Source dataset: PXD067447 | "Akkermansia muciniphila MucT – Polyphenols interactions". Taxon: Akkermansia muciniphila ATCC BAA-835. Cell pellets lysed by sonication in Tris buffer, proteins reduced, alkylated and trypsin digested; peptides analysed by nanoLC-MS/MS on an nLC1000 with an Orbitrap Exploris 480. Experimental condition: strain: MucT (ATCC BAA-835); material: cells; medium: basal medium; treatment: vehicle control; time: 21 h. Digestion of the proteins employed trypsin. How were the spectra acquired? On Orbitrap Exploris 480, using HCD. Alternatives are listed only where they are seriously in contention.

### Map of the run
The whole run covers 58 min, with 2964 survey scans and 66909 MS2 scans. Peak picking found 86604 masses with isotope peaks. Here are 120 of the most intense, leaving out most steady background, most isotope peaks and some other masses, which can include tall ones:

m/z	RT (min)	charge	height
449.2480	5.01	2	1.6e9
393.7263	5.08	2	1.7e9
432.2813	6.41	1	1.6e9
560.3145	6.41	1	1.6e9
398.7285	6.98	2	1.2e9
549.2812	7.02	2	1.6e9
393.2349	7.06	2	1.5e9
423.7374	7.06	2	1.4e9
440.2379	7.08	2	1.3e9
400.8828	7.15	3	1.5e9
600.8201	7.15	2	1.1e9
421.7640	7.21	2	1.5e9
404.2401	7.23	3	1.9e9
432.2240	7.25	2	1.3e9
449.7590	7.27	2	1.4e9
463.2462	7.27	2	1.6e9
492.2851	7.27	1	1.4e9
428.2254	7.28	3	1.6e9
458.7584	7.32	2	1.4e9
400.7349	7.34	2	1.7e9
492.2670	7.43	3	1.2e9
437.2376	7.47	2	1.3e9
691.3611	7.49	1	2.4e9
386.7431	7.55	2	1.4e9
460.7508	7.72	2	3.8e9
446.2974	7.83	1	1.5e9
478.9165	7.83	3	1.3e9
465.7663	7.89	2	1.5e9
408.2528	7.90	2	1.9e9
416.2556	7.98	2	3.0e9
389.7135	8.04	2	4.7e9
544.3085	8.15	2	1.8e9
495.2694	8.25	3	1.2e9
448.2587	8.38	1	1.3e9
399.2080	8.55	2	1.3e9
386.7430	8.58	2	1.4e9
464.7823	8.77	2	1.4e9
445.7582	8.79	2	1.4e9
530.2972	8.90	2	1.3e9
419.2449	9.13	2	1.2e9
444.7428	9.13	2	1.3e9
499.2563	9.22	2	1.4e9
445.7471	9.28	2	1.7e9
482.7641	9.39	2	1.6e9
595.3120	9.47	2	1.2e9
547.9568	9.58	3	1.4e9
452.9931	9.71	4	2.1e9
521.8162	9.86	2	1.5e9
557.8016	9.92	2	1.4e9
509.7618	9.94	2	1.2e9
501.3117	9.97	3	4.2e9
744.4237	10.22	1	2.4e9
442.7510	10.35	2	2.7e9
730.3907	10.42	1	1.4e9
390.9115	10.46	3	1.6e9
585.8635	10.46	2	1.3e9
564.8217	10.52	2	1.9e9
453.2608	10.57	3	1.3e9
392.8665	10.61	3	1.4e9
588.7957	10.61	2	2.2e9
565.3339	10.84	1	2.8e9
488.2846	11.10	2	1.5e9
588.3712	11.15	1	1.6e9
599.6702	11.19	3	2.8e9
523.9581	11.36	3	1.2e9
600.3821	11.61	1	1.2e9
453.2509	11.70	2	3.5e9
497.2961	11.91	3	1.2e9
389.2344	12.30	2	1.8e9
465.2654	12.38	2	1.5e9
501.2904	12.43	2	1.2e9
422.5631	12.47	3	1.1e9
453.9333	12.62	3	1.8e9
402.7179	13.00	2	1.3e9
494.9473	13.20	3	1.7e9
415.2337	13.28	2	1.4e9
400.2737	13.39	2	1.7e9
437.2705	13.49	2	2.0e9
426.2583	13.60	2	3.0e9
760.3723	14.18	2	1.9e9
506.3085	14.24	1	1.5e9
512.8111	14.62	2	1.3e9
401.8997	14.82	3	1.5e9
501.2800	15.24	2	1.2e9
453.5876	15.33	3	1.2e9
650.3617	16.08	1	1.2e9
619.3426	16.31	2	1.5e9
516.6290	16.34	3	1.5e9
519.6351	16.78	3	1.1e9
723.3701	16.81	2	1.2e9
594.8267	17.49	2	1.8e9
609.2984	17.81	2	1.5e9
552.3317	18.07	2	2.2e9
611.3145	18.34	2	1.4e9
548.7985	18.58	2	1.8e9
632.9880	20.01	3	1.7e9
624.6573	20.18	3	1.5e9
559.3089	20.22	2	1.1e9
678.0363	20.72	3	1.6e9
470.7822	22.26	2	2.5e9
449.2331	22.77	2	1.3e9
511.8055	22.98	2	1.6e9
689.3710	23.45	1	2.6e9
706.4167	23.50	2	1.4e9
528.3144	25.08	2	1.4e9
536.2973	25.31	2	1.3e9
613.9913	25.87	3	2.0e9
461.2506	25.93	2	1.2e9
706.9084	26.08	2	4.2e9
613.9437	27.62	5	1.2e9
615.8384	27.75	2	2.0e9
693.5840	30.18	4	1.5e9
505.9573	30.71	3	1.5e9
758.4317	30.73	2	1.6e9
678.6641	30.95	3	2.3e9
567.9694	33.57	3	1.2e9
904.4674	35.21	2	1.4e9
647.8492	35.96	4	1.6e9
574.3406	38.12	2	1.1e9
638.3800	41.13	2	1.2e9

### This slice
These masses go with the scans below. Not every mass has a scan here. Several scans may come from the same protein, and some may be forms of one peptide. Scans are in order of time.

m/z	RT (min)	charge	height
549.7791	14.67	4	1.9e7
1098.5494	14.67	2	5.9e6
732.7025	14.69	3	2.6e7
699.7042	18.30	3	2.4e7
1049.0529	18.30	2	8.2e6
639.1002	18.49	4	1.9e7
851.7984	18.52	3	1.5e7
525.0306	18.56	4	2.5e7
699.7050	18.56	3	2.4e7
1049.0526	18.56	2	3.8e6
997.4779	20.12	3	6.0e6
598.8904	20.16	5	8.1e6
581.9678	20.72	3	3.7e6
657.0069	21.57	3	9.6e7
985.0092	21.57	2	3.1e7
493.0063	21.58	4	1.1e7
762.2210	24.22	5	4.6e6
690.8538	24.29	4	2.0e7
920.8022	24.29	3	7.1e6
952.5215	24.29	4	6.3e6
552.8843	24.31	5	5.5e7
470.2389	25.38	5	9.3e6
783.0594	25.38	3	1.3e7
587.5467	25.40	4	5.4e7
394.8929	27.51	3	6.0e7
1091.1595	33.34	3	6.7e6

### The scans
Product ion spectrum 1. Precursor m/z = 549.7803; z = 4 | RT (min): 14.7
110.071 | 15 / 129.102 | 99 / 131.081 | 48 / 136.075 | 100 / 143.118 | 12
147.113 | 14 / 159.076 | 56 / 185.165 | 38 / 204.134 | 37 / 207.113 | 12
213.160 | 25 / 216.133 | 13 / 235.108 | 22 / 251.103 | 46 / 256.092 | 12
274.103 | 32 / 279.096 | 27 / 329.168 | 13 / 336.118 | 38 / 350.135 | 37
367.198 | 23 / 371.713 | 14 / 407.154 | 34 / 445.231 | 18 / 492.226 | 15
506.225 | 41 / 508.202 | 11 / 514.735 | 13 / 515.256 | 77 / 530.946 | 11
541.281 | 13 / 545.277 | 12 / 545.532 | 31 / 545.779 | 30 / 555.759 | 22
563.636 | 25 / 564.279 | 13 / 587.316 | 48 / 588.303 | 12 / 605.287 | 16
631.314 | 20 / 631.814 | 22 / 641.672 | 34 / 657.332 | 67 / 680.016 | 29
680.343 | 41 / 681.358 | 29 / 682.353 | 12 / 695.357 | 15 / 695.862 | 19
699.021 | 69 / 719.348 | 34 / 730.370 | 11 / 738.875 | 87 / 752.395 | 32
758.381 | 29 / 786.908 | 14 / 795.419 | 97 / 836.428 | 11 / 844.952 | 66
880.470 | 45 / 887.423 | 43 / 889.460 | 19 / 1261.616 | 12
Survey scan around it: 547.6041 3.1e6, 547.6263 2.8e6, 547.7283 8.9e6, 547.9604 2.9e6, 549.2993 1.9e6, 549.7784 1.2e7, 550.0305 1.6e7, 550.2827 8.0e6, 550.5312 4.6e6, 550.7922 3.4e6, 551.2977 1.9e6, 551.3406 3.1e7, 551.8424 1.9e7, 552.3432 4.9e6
Proposed peptide: TGDYAVISKKEDHASNLYGK
Probability: 99%
Other candidates: none in contention
Source protein: ErfK/YbiS/YcfS/YnhG family protein (Amuc_0820, B2UQB8)
Identified fragments:
147.113 → y1
204.134 → y2
367.198 → y3
681.358 → y6
752.395 → y7
889.460 → y8
445.231 → y8(2+)
1261.616 → y11
631.314 → y11(2+)
695.357 → y12(2+)
738.875 → y13(2+)
795.419 → y14(2+)
844.952 → y15(2+)
563.636 → y15(3+)
880.470 → y16(2+)
587.316 → y16(3+)
641.672 → y17(3+)
680.016 → y18(3+)
699.021 → y19(3+)
159.076 → b2
274.103 → b3
508.202 → b5
758.381 → b14(2+)
129.102 → y1-H2O
730.370 → y13-NH3(2+)
786.908 → y14-NH3(2+)
836.428 → y15-NH3(2+)
256.092 → b3-H2O
588.303 → b11-NH3(2+)
131.081 → a2
545.277 → parent-H2O(4+)
185.165 → internal VI-CO
207.113 → internal YA-CO
213.160 → internal VI
216.133 → internal SK
235.108 → internal YA
251.103 → internal DY-CO
279.096 → internal DY
336.118 → internal GDY
350.135 → internal DYA
407.154 → internal GDYA
110.071 → H immonium
136.075 → Y immonium
631.814 → y11(2+) 13C
695.862 → y12(2+) 13C

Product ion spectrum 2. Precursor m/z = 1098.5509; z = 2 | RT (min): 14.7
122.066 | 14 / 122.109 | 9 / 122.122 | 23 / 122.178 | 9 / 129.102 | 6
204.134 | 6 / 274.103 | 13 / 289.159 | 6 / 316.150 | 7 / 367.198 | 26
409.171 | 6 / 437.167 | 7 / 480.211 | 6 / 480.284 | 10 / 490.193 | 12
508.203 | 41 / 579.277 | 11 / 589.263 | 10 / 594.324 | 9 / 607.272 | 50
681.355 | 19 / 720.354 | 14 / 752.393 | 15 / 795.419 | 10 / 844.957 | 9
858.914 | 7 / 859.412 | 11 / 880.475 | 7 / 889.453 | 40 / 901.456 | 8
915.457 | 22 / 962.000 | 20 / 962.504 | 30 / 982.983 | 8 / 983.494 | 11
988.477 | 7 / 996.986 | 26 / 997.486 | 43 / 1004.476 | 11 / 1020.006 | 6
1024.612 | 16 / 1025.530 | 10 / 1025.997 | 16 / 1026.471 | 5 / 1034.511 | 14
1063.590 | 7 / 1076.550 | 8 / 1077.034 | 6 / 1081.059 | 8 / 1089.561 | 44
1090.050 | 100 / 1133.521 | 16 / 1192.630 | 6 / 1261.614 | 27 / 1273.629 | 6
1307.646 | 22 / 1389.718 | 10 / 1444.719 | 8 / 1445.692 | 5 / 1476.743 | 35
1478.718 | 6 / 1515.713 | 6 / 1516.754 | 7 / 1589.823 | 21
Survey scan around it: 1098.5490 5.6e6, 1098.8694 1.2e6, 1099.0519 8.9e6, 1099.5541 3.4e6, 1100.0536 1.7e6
Same neutral mass as scan 1, in a different charge state and at about the same time. The peaks in common include scan 1's y3, y6, y7, y8, y11, y14(2+), y15(2+) and y16(2+).
Proposed peptide: TGDYAVISKKEDHASNLYGK
Probability: 99%
Other candidates: none in contention
Source protein: ErfK/YbiS/YcfS/YnhG family protein (Amuc_0820, B2UQB8)
Identified fragments:
204.134 → y2
367.198 → y3
480.284 → y4
594.324 → y5
681.355 → y6
752.393 → y7
889.453 → y8
1004.476 → y9
1133.521 → y10
1261.614 → y11
1389.718 → y12
1476.743 → y13
1589.823 → y14
795.419 → y14(2+)
844.957 → y15(2+)
880.475 → y16(2+)
962.000 → y17(2+)
274.103 → b3
437.167 → b4
508.203 → b5
607.272 → b6
720.354 → b7
1192.630 → b11
1307.646 → b12
1444.719 → b13
858.914 → b16(2+)
915.457 → b17(2+)
996.986 → b18(2+)
129.102 → y1-H2O
490.193 → b5-H2O
589.263 → b6-H2O
988.477 → b18-NH3(2+)
409.171 → a4
480.211 → a5
579.277 → a6
859.412 → b16(2+) 13C
962.504 → y17(2+) 13C
997.486 → b18(2+) 13C

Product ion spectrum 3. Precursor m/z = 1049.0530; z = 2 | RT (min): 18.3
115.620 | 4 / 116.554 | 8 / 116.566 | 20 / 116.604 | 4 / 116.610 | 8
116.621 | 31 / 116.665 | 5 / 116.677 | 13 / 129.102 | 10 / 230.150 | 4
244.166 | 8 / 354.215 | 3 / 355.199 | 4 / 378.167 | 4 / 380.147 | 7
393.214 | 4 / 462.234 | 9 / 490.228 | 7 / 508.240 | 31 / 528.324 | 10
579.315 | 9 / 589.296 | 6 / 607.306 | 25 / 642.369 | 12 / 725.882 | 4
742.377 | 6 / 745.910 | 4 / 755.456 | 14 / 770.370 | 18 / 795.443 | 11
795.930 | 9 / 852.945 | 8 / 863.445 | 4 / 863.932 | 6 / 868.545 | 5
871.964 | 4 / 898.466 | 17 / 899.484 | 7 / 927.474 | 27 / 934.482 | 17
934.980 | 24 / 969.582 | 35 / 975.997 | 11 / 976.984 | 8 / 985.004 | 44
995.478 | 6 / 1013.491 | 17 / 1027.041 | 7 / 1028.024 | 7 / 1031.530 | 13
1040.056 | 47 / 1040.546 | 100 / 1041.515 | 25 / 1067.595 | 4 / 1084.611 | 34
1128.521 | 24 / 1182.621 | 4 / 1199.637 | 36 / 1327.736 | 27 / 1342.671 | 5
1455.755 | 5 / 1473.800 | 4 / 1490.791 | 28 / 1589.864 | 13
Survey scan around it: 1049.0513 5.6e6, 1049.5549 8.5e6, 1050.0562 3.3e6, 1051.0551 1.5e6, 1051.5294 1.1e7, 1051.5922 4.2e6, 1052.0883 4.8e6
Proposed peptide: KTYDVYKDDTLLNRQPK
Probability: 99%
Other candidates: none in contention
Source protein: ErfK/YbiS/YcfS/YnhG family protein (Amuc_0820, B2UQB8)
Identified fragments:
244.166 → y2
528.324 → y4
642.369 → y5
755.456 → y6
868.545 → y7
969.582 → y8
1084.611 → y9
1199.637 → y10
1327.736 → y11
1490.791 → y12
745.910 → y12(2+)
1589.864 → y13
795.443 → y13(2+)
852.945 → y14(2+)
934.482 → y15(2+)
985.004 → y16(2+)
230.150 → b2
393.214 → b3
508.240 → b4
607.306 → b5
770.370 → b6
898.466 → b7
1013.491 → b8
1128.521 → b9
863.445 → b14(2+)
927.474 → b15(2+)
975.997 → b16(2+)
129.102 → y1-H2O
354.215 → y3-H2O
355.199 → y3-NH3
1067.595 → y9-NH3
1182.621 → y10-NH3
490.228 → b4-H2O
589.296 → b5-H2O
995.478 → b8-H2O
579.315 → a5
742.377 → a6
1040.056 → parent-H2O(2+)
1040.546 → parent-NH3(2+)
378.167 → internal YDV
380.147 → internal TYD
934.980 → y15(2+) 13C

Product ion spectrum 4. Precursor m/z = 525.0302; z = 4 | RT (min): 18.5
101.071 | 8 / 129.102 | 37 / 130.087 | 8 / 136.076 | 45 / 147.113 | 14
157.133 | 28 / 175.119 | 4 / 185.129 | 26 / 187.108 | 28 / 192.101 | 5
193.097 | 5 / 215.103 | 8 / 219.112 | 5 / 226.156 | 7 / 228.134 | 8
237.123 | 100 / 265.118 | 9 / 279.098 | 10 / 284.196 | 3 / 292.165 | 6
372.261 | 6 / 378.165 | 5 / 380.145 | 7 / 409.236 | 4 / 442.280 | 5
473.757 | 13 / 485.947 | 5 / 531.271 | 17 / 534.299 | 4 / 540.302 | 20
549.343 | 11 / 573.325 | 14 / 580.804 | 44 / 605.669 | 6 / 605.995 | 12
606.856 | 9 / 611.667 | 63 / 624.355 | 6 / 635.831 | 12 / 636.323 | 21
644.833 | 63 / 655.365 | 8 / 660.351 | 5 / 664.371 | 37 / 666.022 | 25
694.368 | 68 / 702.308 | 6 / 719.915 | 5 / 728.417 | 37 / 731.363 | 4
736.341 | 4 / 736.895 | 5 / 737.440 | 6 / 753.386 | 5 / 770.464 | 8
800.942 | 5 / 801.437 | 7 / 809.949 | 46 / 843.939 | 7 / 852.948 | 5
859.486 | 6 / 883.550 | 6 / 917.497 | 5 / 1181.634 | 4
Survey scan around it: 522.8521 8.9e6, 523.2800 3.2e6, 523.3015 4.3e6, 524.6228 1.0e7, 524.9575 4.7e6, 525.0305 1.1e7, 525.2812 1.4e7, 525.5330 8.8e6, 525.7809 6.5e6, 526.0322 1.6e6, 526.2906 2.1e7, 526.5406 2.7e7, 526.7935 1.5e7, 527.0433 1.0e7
Proposed peptide: TYDVYKDDTLLNRQPKK
Probability: 99%
Other candidates: none in contention
Source protein: ErfK/YbiS/YcfS/YnhG family protein (Amuc_0820, B2UQB8)
Identified fragments:
147.113 → y1
372.261 → y3
770.464 → y6
883.550 → y7
442.280 → y7(2+)
549.343 → y9(2+)
606.856 → y10(2+)
664.371 → y11(2+)
728.417 → y12(2+)
485.947 → y12(3+)
809.949 → y13(2+)
540.302 → y13(3+)
859.486 → y14(2+)
573.325 → y14(3+)
611.667 → y15(3+)
666.022 → y16(3+)
265.118 → b2
380.145 → b3
129.102 → y1-H2O
130.087 → y1-NH3
655.365 → y11-H2O(2+)
800.942 → y13-H2O(2+)
801.437 → y13-NH3(2+)
237.123 → a2
187.108 → internal DV-CO
215.103 → internal DV
226.156 → internal PK
228.134 → internal LN
279.098 → internal YD
292.165 → internal YK
378.165 → internal YDV
101.071 → Q immonium
136.076 → Y immonium

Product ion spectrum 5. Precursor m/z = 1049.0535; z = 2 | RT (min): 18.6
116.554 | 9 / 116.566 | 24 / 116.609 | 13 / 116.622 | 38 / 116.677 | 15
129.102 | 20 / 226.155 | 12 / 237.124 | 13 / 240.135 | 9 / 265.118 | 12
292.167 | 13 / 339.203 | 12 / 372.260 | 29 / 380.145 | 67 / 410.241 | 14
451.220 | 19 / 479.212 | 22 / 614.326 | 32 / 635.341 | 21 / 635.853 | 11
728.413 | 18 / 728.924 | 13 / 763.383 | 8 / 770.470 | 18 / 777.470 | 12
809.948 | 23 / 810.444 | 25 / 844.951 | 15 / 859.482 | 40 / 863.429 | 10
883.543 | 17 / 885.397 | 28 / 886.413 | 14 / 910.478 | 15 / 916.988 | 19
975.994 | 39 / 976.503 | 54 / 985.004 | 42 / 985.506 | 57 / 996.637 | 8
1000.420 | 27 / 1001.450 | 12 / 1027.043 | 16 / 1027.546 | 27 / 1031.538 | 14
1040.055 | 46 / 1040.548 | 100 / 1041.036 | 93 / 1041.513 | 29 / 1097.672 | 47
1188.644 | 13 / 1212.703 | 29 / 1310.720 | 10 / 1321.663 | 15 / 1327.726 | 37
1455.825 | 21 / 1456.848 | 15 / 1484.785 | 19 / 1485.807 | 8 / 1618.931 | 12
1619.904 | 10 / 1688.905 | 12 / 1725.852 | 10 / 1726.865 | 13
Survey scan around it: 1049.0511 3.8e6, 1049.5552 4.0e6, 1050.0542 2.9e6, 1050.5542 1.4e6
Same neutral mass as scan 4, at another charge and at about the same time. Shared peaks include that scan's b2, b3, y3, y6, y7, y12(2+), y13(2+) and y14(2+).
Proposed peptide: TYDVYKDDTLLNRQPKK
Probability: 99%
Other candidates: none in contention
Source protein: ErfK/YbiS/YcfS/YnhG family protein (Amuc_0820, B2UQB8)
Identified fragments:
372.260 → y3
770.470 → y6
883.543 → y7
996.637 → y8
1097.672 → y9
1212.703 → y10
1327.726 → y11
1455.825 → y12
728.413 → y12(2+)
809.948 → y13(2+)
859.482 → y14(2+)
916.988 → y15(2+)
265.118 → b2
380.145 → b3
479.212 → b4
885.397 → b7
1000.420 → b8
1725.852 → b14
863.429 → b14(2+)
975.994 → b16(2+)
129.102 → y1-H2O
1310.720 → y11-NH3
237.124 → a2
451.220 → a4
1040.055 → parent-H2O(2+)
1040.548 → parent-NH3(2+)
226.155 → internal PK
292.167 → internal YK
810.444 → y13(2+) 13C
976.503 → b16(2+) 13C
1726.865 → b14 13C

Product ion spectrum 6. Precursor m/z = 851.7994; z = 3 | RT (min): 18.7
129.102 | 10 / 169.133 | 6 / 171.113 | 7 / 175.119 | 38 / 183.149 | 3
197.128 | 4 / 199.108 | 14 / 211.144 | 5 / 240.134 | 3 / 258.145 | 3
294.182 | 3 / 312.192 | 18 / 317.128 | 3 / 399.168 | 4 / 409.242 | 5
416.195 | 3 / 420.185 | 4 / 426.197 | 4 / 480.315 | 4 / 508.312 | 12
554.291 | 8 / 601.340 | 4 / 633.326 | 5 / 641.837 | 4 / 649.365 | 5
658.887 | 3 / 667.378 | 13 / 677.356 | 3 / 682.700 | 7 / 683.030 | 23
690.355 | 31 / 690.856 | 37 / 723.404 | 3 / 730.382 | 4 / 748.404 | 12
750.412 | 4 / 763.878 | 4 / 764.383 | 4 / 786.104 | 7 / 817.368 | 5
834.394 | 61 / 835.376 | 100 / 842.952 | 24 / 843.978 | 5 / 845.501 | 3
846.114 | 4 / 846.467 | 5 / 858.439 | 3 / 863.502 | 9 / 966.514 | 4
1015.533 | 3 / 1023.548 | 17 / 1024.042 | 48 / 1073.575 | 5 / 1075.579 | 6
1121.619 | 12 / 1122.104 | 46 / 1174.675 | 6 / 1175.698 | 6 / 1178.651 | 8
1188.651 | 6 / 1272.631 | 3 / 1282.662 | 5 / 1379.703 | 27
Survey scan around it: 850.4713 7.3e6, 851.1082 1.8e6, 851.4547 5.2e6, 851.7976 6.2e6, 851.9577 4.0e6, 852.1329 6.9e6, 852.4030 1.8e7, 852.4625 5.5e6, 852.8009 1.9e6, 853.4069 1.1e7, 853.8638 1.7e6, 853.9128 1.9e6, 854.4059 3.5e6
Proposed peptide: TPLPVPEAQKIPPAQQQESGGRKP
Probability: 90%
Other candidates: none in contention
Source protein: ErfK/YbiS/YcfS/YnhG family protein (Amuc_0820, B2UQB8)
Identified fragments:
601.340 → y6
730.382 → y7
858.439 → y8
1282.662 → y12
641.837 → y12(2+)
1379.703 → y13
690.355 → y13(2+)
1023.548 → y19(2+)
1121.619 → y21(2+)
199.108 → b2
312.192 → b3
409.242 → b4
508.312 → b5
1174.675 → b11
633.326 → y12-NH3(2+)
966.514 → y18-NH3(2+)
294.182 → b3-H2O
171.113 → a2
480.315 → a5
846.114 → parent-NH3(3+)
426.197 → internal PEAQ
554.291 → internal PEAQK
667.378 → internal PEAQKI
690.856 → y13(2+) 13C

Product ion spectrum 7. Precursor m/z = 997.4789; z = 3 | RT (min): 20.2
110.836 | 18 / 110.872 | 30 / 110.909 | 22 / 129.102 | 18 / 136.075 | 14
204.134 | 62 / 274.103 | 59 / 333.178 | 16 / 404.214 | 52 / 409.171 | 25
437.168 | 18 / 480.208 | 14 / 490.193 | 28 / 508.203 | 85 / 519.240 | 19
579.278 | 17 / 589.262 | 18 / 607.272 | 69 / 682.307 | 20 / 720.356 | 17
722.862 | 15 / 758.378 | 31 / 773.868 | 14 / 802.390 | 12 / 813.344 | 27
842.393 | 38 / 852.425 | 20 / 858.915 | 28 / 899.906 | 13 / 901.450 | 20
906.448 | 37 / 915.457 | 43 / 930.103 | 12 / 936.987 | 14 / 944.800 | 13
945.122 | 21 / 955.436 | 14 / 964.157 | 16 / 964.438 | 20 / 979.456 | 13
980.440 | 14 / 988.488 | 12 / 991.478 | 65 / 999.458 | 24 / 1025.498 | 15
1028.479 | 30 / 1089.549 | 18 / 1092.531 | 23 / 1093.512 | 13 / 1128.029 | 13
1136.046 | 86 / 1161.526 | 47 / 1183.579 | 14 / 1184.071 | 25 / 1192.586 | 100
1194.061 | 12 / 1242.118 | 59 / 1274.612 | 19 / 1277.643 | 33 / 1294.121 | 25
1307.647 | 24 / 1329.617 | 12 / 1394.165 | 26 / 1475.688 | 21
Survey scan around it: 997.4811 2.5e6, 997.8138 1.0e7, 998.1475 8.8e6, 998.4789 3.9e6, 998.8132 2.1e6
Relative to scan 1, the neutral mass is about 794.32 Da heavier. Shared peaks include that scan's b3, b5, b14(2+) and y2. Moved by the same mass, divided by the ion's charge: scan 1's y3 to 1161.526 (y10 here), y6 to 1475.688 (y13 here), y8(2+) to 842.393 (y15(2+) here), y11(2+) to 1028.479 (y18(2+) here), y12(2+) to 1092.531 (y19(2+) here).
Proposed peptide: TGDYAVISKKEDHASNLYGKMYDAEGK
Probability: 99%
Other candidates: none in contention
Source protein: ErfK/YbiS/YcfS/YnhG family protein (Amuc_0820, B2UQB8)
Identified fragments:
204.134 → y2
333.178 → y3
404.214 → y4
519.240 → y5
682.307 → y6
813.344 → y7
1161.526 → y10
1274.612 → y11
1475.688 → y13
773.868 → y14(2+)
842.393 → y15(2+)
899.906 → y16(2+)
964.438 → y17(2+)
1028.479 → y18(2+)
1092.531 → y19(2+)
1136.046 → y20(2+)
1192.586 → y21(2+)
1242.118 → y22(2+)
1277.643 → y23(2+)
274.103 → b3
437.168 → b4
508.203 → b5
607.272 → b6
720.356 → b7
1307.647 → b12
722.862 → b13(2+)
758.378 → b14(2+)
858.915 → b16(2+)
915.457 → b17(2+)
1025.498 → b19(2+)
1089.549 → b20(2+)
1294.121 → b23(2+)
1329.617 → b24(2+)
1394.165 → b25(2+)
129.102 → y1-H2O
980.440 → y9-H2O
955.436 → y17-H2O(2+)
1183.579 → y21-H2O(2+)
1184.071 → y21-NH3(2+)
490.193 → b5-H2O
589.262 → b6-H2O
906.448 → b17-H2O(2+)
988.488 → b18-NH3(2+)
409.171 → a4
480.208 → a5
579.278 → a6
991.478 → parent-H2O(3+)
136.075 → Y immonium

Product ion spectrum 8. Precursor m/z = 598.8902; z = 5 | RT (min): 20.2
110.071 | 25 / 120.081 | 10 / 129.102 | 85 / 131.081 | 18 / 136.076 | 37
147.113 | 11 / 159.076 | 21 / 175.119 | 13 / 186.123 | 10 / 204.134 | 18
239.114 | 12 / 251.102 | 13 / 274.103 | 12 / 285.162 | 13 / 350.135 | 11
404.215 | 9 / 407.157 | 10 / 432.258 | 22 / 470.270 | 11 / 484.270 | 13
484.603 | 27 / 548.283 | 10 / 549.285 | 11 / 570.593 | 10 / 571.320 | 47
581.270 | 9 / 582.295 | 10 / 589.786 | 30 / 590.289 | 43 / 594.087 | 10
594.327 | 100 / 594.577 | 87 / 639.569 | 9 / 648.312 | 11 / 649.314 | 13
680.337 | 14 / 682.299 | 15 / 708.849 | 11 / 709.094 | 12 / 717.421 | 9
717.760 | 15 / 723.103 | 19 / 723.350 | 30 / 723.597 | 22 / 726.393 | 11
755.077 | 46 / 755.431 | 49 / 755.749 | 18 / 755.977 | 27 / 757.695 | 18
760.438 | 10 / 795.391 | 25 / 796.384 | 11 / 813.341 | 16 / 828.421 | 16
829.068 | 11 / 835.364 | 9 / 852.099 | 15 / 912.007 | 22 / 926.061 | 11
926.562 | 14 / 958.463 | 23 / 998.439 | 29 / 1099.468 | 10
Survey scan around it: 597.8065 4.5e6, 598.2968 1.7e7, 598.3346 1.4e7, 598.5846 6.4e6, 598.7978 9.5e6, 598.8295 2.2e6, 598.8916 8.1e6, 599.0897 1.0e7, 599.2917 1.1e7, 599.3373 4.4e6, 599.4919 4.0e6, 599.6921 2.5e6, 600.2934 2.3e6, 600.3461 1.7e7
Same neutral mass as scan 7, in a different charge state and at about the same time. Recurring here: scan 7's b3, y2, y4, y6 and y7.
Proposed peptide: TGDYAVISKKEDHASNLYGKMYDAEGK
Probability: 90%
Other candidates: none in contention
Source protein: ErfK/YbiS/YcfS/YnhG family protein (Amuc_0820, B2UQB8)
Identified fragments:
147.113 → y1
204.134 → y2
404.215 → y4
682.299 → y6
813.341 → y7
581.270 → y10(2+)
757.695 → y20(3+)
795.391 → y21(3+)
828.421 → y22(3+)
852.099 → y23(3+)
159.076 → b2
274.103 → b3
129.102 → y1-H2O
186.123 → y2-H2O
131.081 → a2
110.071 → H immonium
136.076 → Y immonium

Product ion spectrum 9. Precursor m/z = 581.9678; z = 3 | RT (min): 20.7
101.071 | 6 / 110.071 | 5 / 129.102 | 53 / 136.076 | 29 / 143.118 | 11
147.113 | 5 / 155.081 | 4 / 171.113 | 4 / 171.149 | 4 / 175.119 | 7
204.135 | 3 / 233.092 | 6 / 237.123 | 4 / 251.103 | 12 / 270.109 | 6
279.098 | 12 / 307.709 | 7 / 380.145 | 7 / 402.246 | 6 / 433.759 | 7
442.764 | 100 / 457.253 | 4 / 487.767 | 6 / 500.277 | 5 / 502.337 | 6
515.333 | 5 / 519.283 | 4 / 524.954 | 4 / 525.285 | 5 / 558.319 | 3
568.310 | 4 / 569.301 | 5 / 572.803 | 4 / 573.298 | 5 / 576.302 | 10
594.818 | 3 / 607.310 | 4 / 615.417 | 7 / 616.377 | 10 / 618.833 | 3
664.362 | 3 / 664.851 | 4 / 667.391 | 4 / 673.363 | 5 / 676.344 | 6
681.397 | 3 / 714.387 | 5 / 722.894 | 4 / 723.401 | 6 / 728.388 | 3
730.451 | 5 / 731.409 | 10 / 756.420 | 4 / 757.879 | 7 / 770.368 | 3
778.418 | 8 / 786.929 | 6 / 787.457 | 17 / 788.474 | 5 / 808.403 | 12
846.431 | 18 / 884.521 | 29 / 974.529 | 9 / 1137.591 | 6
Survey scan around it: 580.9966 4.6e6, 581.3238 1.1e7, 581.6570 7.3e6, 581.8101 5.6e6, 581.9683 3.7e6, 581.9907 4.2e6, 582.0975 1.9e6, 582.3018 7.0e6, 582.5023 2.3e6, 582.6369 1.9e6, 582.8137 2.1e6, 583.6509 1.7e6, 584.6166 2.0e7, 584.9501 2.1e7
Compared with scan 3, the neutral mass is about 353.21 Da lighter. The peaks in common include scan 3's b5 and b6. Moved by the same mass: scan 3's y4 to 175.119 (y1 here), y6 to 402.246 (y3 here), y7 to 515.333 (y4 here), y8 to 616.377 (y5 here), y9 to 731.409 (y6 here).
Proposed peptide: KTYDVYKDDTLLNR
Probability: 99%
Other candidates: none in contention
Source protein: ErfK/YbiS/YcfS/YnhG family protein (Amuc_0820, B2UQB8)
Identified fragments:
175.119 → y1
402.246 → y3
515.333 → y4
616.377 → y5
731.409 → y6
846.431 → y7
974.529 → y8
487.767 → y8(2+)
1137.591 → y9
569.301 → y9(2+)
618.833 → y10(2+)
676.344 → y11(2+)
757.879 → y12(2+)
808.403 → y13(2+)
607.310 → b5
770.368 → b6
380.145 → internal TYD
136.076 → Y immonium

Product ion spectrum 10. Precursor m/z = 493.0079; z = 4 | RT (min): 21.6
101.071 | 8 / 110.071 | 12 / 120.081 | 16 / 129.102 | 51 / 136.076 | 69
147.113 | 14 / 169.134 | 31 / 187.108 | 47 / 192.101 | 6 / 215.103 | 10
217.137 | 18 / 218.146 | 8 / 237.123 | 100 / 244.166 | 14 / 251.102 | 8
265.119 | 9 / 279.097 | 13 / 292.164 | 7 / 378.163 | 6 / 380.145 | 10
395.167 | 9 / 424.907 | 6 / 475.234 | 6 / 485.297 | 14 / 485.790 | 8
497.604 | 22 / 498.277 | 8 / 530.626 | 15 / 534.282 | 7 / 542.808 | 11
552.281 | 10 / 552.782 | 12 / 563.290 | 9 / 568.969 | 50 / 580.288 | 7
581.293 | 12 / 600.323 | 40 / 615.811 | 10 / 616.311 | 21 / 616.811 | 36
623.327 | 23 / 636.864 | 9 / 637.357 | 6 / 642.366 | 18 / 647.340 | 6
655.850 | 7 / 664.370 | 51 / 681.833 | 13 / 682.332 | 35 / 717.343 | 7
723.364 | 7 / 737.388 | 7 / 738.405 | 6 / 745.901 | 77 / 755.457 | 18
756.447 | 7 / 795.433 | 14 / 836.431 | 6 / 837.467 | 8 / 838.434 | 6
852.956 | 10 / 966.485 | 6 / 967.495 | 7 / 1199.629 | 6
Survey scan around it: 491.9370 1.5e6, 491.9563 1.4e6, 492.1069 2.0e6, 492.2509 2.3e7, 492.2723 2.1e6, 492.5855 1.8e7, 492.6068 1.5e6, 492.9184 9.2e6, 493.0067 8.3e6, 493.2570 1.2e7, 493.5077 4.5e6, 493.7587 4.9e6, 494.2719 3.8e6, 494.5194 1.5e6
Compared with scan 3, this peptide measures about 128.09 Da lighter. Shared peaks include that scan's y2, y5, y6, y10, y12(2+), y13(2+) and y14(2+). Shifted by that mass: that scan's b3 to 265.119 (b2 here), b4 to 380.145 (b3 here).
Proposed peptide: TYDVYKDDTLLNRQPK
Probability: 99%
Other candidates: none in contention
Source protein: ErfK/YbiS/YcfS/YnhG family protein (Amuc_0820, B2UQB8)
Identified fragments:
147.113 → y1
244.166 → y2
642.366 → y5
755.457 → y6
485.297 → y8(2+)
542.808 → y9(2+)
1199.629 → y10
600.323 → y10(2+)
664.370 → y11(2+)
745.901 → y12(2+)
497.604 → y12(3+)
795.433 → y13(2+)
530.626 → y13(3+)
852.956 → y14(2+)
568.969 → y14(3+)
623.327 → y15(3+)
265.119 → b2
380.145 → b3
129.102 → y1-H2O
655.850 → y11-NH3(2+)
737.388 → y12-NH3(2+)
237.123 → a2
187.108 → internal DV-CO
215.103 → internal DV
251.102 → internal YD-CO
279.097 → internal YD
292.164 → internal YK
378.163 → internal YDV
101.071 → Q immonium
136.076 → Y immonium

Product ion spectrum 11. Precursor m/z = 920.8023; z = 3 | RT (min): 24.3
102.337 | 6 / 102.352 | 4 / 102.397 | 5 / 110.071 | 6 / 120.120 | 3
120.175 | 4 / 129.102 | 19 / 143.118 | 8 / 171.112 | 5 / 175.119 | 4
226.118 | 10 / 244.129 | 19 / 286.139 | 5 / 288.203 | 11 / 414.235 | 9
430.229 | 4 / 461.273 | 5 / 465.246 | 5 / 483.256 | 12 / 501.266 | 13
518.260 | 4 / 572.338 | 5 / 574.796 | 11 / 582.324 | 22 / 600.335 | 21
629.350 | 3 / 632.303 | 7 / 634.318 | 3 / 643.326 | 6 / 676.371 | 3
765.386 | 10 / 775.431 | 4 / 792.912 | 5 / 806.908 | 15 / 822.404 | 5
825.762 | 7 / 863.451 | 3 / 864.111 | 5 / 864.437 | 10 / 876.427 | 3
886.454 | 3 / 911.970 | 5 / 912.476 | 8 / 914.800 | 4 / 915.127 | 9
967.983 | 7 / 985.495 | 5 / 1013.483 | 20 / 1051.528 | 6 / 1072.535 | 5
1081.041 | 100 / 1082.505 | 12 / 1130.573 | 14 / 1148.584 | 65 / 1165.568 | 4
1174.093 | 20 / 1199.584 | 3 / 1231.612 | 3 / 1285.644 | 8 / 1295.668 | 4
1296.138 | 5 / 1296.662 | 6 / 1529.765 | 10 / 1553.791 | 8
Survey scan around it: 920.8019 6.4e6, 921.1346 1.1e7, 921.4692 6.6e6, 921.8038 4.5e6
Proposed peptide: AVDKSVPEYKNPFHPSTYAHFVAR
Probability: 99%
Other candidates: none in contention
Source protein: ErfK/YbiS/YcfS/YnhG family protein (Amuc_0820, B2UQB8)
Identified fragments:
175.119 → y1
629.350 → y5
863.451 → y7
1051.528 → y9
1148.584 → y10
574.796 → y10(2+)
1285.644 → y11
643.326 → y11(2+)
1529.765 → y13
765.386 → y13(2+)
822.404 → y14(2+)
886.454 → y15(2+)
967.983 → y16(2+)
1081.041 → y18(2+)
1130.573 → y19(2+)
1174.093 → y20(2+)
825.762 → y21(3+)
171.112 → b2
286.139 → b3
414.235 → b4
501.266 → b5
600.335 → b6
806.908 → b14(2+)
634.318 → y11-H2O(2+)
1165.568 → y20-NH3(2+)
483.256 → b5-H2O
582.324 → b6-H2O
1199.584 → b21-H2O(2+)
143.118 → a2
572.338 → a6
914.800 → parent-H2O(3+)
915.127 → parent-NH3(3+)
244.129 → internal DK
430.229 → internal VDKS
518.260 → internal PEYK
632.303 → internal PEYKN
110.071 → H immonium

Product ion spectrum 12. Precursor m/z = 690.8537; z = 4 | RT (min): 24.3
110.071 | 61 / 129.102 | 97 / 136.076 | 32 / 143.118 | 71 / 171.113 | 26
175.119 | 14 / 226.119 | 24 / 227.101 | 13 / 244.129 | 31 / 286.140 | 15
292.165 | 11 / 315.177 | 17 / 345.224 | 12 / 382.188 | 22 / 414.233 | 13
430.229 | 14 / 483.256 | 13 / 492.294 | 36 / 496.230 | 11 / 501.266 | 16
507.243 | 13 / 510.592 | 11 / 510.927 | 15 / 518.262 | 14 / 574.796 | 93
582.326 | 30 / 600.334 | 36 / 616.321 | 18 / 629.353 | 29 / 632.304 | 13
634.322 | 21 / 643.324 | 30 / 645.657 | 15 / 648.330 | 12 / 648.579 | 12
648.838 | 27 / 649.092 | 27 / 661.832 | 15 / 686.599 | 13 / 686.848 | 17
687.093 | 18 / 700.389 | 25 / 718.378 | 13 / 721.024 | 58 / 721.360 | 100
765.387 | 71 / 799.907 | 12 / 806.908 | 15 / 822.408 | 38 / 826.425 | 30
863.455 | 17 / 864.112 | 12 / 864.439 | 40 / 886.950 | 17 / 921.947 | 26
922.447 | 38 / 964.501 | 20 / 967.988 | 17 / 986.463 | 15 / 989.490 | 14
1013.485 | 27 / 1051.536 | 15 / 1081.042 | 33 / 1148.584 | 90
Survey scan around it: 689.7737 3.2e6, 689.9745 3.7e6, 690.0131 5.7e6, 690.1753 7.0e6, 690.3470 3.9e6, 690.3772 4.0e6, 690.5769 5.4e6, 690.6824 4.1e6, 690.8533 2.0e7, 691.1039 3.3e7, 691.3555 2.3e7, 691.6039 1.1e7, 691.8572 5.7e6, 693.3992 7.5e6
The same neutral mass as scan 11, in a different charge state and at about the same time. Shared peaks include that scan's y9, y10, y10(2+), y11(2+), y13(2+), y14(2+), y16(2+) and y18(2+).
Proposed peptide: AVDKSVPEYKNPFHPSTYAHFVAR
Probability: 99%
Other candidates: none in contention
Source protein: ErfK/YbiS/YcfS/YnhG family protein (Amuc_0820, B2UQB8)
Identified fragments:
175.119 → y1
345.224 → y3
492.294 → y4
629.353 → y5
315.177 → y5(2+)
700.389 → y6
863.455 → y7
964.501 → y8
1051.536 → y9
1148.584 → y10
574.796 → y10(2+)
643.324 → y11(2+)
765.387 → y13(2+)
510.592 → y13(3+)
822.408 → y14(2+)
967.988 → y16(2+)
645.657 → y16(3+)
1081.042 → y18(2+)
721.024 → y18(3+)
648.330 → y22(4+)
171.113 → b2
286.140 → b3
414.233 → b4
501.266 → b5
600.334 → b6
826.425 → b8
989.490 → b9
616.321 → b11(2+)
806.908 → b14(2+)
634.322 → y11-H2O(2+)
483.256 → b5-H2O
582.326 → b6-H2O
143.118 → a2
686.599 → parent-NH3(4+)
227.101 → internal PE
244.129 → internal DK
292.165 → internal YK
382.188 → internal PFH
430.229 → internal VDKS
496.230 → internal NPFH
518.262 → internal PEYK
632.304 → internal PEYKN
110.071 → H immonium
136.076 → Y immonium
510.927 → y13(3+) 13C
648.579 → y22(4+) 13C
686.848 → parent-NH3(4+) 13C
687.093 → parent-NH3(4+) 13C2
721.360 → y18(3+) 13C

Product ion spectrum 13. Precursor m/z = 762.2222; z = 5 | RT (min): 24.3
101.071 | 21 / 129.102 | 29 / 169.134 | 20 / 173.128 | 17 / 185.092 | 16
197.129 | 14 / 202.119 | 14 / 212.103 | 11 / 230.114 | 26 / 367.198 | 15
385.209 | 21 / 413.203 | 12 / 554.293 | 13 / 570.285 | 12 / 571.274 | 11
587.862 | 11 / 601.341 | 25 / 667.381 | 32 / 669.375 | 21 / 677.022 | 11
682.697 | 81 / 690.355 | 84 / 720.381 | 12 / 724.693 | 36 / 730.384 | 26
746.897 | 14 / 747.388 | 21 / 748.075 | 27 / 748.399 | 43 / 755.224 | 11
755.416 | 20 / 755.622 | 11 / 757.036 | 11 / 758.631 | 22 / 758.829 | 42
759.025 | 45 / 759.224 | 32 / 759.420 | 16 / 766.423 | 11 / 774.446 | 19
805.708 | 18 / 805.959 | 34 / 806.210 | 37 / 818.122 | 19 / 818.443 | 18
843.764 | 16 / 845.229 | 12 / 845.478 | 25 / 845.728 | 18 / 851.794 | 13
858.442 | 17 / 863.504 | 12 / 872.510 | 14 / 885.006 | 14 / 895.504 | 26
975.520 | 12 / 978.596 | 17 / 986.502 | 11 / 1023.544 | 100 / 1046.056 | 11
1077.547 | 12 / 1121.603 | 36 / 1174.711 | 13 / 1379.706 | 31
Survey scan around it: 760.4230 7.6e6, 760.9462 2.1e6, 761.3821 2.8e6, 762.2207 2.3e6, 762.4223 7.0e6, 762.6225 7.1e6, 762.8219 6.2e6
Against scan 6, this peptide measures about 1253.70 Da heavier. The peaks in common include that scan's y6, y7, y8, y13, y13(2+), y19(2+) and y21(2+).
Proposed peptide: QTSIGTPVTIQKTPLPVPEAQKIPPAQQQESGGRKP
Probability: 90%
Other candidates: none in contention
Source protein: ErfK/YbiS/YcfS/YnhG family protein (Amuc_0820, B2UQB8)
Identified fragments:
601.341 → y6
730.384 → y7
858.442 → y8
986.502 → y9
1379.706 → y13
690.355 → y13(2+)
746.897 → y14(2+)
1023.544 → y19(2+)
682.697 → y19(3+)
1121.603 → y21(2+)
748.075 → y21(3+)
818.122 → y23(3+)
851.794 → y24(3+)
230.114 → b2
212.103 → b2-H2O
413.203 → b4-NH3
570.285 → b6-H2O
571.274 → b6-NH3
669.375 → b13-H2O(2+)
774.446 → b15-H2O(2+)
872.510 → b17-H2O(2+)
101.071 → a1
202.119 → a2
169.134 → internal PV-CO
197.129 → internal PV
554.293 → internal PEAQK
667.381 → internal PEAQKI

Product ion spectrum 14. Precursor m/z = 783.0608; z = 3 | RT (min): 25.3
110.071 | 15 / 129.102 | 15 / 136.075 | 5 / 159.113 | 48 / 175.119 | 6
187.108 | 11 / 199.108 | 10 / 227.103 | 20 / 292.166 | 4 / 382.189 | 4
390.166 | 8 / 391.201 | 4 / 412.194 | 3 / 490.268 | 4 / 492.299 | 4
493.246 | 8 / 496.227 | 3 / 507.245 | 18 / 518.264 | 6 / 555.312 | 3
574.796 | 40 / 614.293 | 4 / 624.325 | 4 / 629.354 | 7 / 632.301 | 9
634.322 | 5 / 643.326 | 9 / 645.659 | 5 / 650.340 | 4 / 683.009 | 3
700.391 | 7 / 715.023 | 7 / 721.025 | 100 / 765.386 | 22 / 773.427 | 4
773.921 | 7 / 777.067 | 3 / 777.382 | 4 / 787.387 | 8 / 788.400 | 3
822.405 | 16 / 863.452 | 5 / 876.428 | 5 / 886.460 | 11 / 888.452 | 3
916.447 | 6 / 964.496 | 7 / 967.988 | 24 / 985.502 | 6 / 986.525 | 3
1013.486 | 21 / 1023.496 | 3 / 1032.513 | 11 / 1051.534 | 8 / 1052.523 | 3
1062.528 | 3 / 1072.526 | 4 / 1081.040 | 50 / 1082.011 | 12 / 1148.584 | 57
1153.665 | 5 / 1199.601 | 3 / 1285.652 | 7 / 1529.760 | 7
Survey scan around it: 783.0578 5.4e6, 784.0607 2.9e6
Relative to scan 11, the neutral mass is about 413.22 Da lighter. Recurring here: that scan's y11, y11(2+), y13, y13(2+), y14(2+), y15(2+), y16(2+) and y18(2+). Moved by the same mass: scan 11's b6 to 187.108 (b2 here).
Proposed peptide: SVPEYKNPFHPSTYAHFVAR
Probability: 99%
Other candidates: none in contention
Source protein: ErfK/YbiS/YcfS/YnhG family protein (Amuc_0820, B2UQB8)
Identified fragments:
175.119 → y1
492.299 → y4
629.354 → y5
700.391 → y6
863.452 → y7
964.496 → y8
1051.534 → y9
1148.584 → y10
574.796 → y10(2+)
1285.652 → y11
643.326 → y11(2+)
1529.760 → y13
765.386 → y13(2+)
822.405 → y14(2+)
886.460 → y15(2+)
967.988 → y16(2+)
1032.513 → y17(2+)
1081.040 → y18(2+)
721.025 → y18(3+)
187.108 → b2
1062.528 → b9
1199.601 → b10
634.322 → y11-H2O(2+)
1023.496 → y17-H2O(2+)
1072.526 → y18-NH3(2+)
159.113 → a2
777.067 → parent-H2O(3+)
777.382 → parent-NH3(3+)
199.108 → internal PE-CO
227.103 → internal PE
292.166 → internal YK
382.189 → internal PFH
390.166 → internal PEY
496.227 → internal NPFH
518.264 → internal PEYK
632.301 → internal PEYKN
110.071 → H immonium
136.075 → Y immonium

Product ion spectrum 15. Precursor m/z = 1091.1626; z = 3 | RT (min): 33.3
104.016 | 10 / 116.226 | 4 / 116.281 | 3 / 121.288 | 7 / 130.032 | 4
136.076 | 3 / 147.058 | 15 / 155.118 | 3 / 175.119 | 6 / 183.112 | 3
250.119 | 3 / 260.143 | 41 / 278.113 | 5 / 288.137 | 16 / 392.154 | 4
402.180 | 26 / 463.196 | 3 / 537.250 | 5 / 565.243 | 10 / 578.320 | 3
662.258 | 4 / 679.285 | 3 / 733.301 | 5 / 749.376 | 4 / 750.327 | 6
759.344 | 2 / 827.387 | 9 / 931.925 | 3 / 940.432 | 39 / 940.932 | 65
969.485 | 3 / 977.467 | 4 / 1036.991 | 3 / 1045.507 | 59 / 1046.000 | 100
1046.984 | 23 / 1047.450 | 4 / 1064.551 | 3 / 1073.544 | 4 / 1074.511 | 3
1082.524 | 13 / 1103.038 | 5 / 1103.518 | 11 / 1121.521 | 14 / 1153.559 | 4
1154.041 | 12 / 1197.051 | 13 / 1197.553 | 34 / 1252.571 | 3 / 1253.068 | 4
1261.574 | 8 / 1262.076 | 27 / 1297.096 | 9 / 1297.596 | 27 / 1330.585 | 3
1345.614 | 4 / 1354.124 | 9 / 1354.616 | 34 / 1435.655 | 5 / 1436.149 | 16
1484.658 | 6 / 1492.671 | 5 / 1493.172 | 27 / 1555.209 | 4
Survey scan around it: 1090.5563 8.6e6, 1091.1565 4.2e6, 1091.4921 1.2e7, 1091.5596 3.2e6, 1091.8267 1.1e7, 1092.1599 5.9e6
Proposed peptide: C[Propionamide]INYNAESTDPIPEGGRFDGSPMPYWQR
Probability: 70%
Other candidates: none in contention
Source protein: ErfK/YbiS/YcfS/YnhG family protein (Amuc_0820, B2UQB8), if the peptide is right
Identified fragments:
175.119 → y1
749.376 → y5
977.467 → y7
1121.521 → y9
827.387 → y14(2+)
940.432 → y16(2+)
1045.507 → y18(2+)
1197.051 → y21(2+)
1261.574 → y22(2+)
1297.096 → y23(2+)
1354.124 → y24(2+)
1435.655 → y25(2+)
1492.671 → y26(2+)
288.137 → b2
402.180 → b3
565.243 → b4
679.285 → b5
750.327 → b6
1103.518 → y9-H2O
931.925 → y16-NH3(2+)
1036.991 → y18-NH3(2+)
1252.571 → y22-H2O(2+)
1345.614 → y24-NH3(2+)
662.258 → b5-NH3
733.301 → b6-NH3
147.058 → a1
260.143 → a2
537.250 → a4
250.119 → internal NY-CO
278.113 → internal NY
392.154 → internal NYN
463.196 → internal NYNA
136.076 → Y immonium
940.932 → y16(2+) 13C
1046.000 → y18(2+) 13C
1197.553 → y21(2+) 13C
1253.068 → y22-H2O(2+) 13C
1297.596 → y23(2+) 13C

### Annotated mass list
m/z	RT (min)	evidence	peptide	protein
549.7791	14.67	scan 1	TGDYAVISKKEDHASNLYGK	ErfK/YbiS/YcfS/YnhG family protein (B2UQB8)
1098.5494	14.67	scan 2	TGDYAVISKKEDHASNLYGK	ErfK/YbiS/YcfS/YnhG family protein (B2UQB8)
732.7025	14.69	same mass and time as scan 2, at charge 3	TGDYAVISKKEDHASNLYGK	ErfK/YbiS/YcfS/YnhG family protein (B2UQB8)
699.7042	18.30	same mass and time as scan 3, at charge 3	KTYDVYKDDTLLNRQPK	ErfK/YbiS/YcfS/YnhG family protein (B2UQB8)
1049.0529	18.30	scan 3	KTYDVYKDDTLLNRQPK	ErfK/YbiS/YcfS/YnhG family protein (B2UQB8)
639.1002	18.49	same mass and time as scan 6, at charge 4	TPLPVPEAQKIPPAQQQESGGRKP	ErfK/YbiS/YcfS/YnhG family protein (B2UQB8)
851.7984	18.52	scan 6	TPLPVPEAQKIPPAQQQESGGRKP	ErfK/YbiS/YcfS/YnhG family protein (B2UQB8)
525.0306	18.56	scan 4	TYDVYKDDTLLNRQPKK	ErfK/YbiS/YcfS/YnhG family protein (B2UQB8)
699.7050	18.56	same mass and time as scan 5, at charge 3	TYDVYKDDTLLNRQPKK	ErfK/YbiS/YcfS/YnhG family protein (B2UQB8)
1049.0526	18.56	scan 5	TYDVYKDDTLLNRQPKK	ErfK/YbiS/YcfS/YnhG family protein (B2UQB8)
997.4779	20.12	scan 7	TGDYAVISKKEDHASNLYGKMYDAEGK	ErfK/YbiS/YcfS/YnhG family protein (B2UQB8)
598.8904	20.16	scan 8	TGDYAVISKKEDHASNLYGKMYDAEGK	ErfK/YbiS/YcfS/YnhG family protein (B2UQB8)
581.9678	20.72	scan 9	KTYDVYKDDTLLNR	ErfK/YbiS/YcfS/YnhG family protein (B2UQB8)
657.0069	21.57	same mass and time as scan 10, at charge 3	TYDVYKDDTLLNRQPK	ErfK/YbiS/YcfS/YnhG family protein (B2UQB8)
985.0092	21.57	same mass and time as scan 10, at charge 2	TYDVYKDDTLLNRQPK	ErfK/YbiS/YcfS/YnhG family protein (B2UQB8)
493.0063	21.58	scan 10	TYDVYKDDTLLNRQPK	ErfK/YbiS/YcfS/YnhG family protein (B2UQB8)
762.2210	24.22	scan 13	QTSIGTPVTIQKTPLPVPEAQKIPPAQQQESGGRKP	ErfK/YbiS/YcfS/YnhG family protein (B2UQB8)
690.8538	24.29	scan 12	AVDKSVPEYKNPFHPSTYAHFVAR	ErfK/YbiS/YcfS/YnhG family protein (B2UQB8)
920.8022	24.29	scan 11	AVDKSVPEYKNPFHPSTYAHFVAR	ErfK/YbiS/YcfS/YnhG family protein (B2UQB8)
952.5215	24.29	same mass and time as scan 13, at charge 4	QTSIGTPVTIQKTPLPVPEAQKIPPAQQQESGGRKP	ErfK/YbiS/YcfS/YnhG family protein (B2UQB8)
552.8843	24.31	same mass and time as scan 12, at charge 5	AVDKSVPEYKNPFHPSTYAHFVAR	ErfK/YbiS/YcfS/YnhG family protein (B2UQB8)
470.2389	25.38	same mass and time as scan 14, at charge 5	SVPEYKNPFHPSTYAHFVAR	ErfK/YbiS/YcfS/YnhG family protein (B2UQB8)
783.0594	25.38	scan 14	SVPEYKNPFHPSTYAHFVAR	ErfK/YbiS/YcfS/YnhG family protein (B2UQB8)
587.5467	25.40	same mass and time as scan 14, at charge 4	SVPEYKNPFHPSTYAHFVAR	ErfK/YbiS/YcfS/YnhG family protein (B2UQB8)
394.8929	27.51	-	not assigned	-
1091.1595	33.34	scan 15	C[Propionamide]INYNAESTDPIPEGGRFDGSPMPYWQR (uncertain)	ErfK/YbiS/YcfS/YnhG family protein (B2UQB8), if the peptide is right

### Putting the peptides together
- Scans 1, 2, 3, 4, 5, 6, 7, 8, 9, 10, 11, 12, 13 and 14: 10 peptides of ErfK/YbiS/YcfS/YnhG family protein (Amuc_0820, B2UQB8). These scans cover residues 35-58, 63-80, 118-144 and 208-243 of its 243 residues. Scan 15 may belong here too.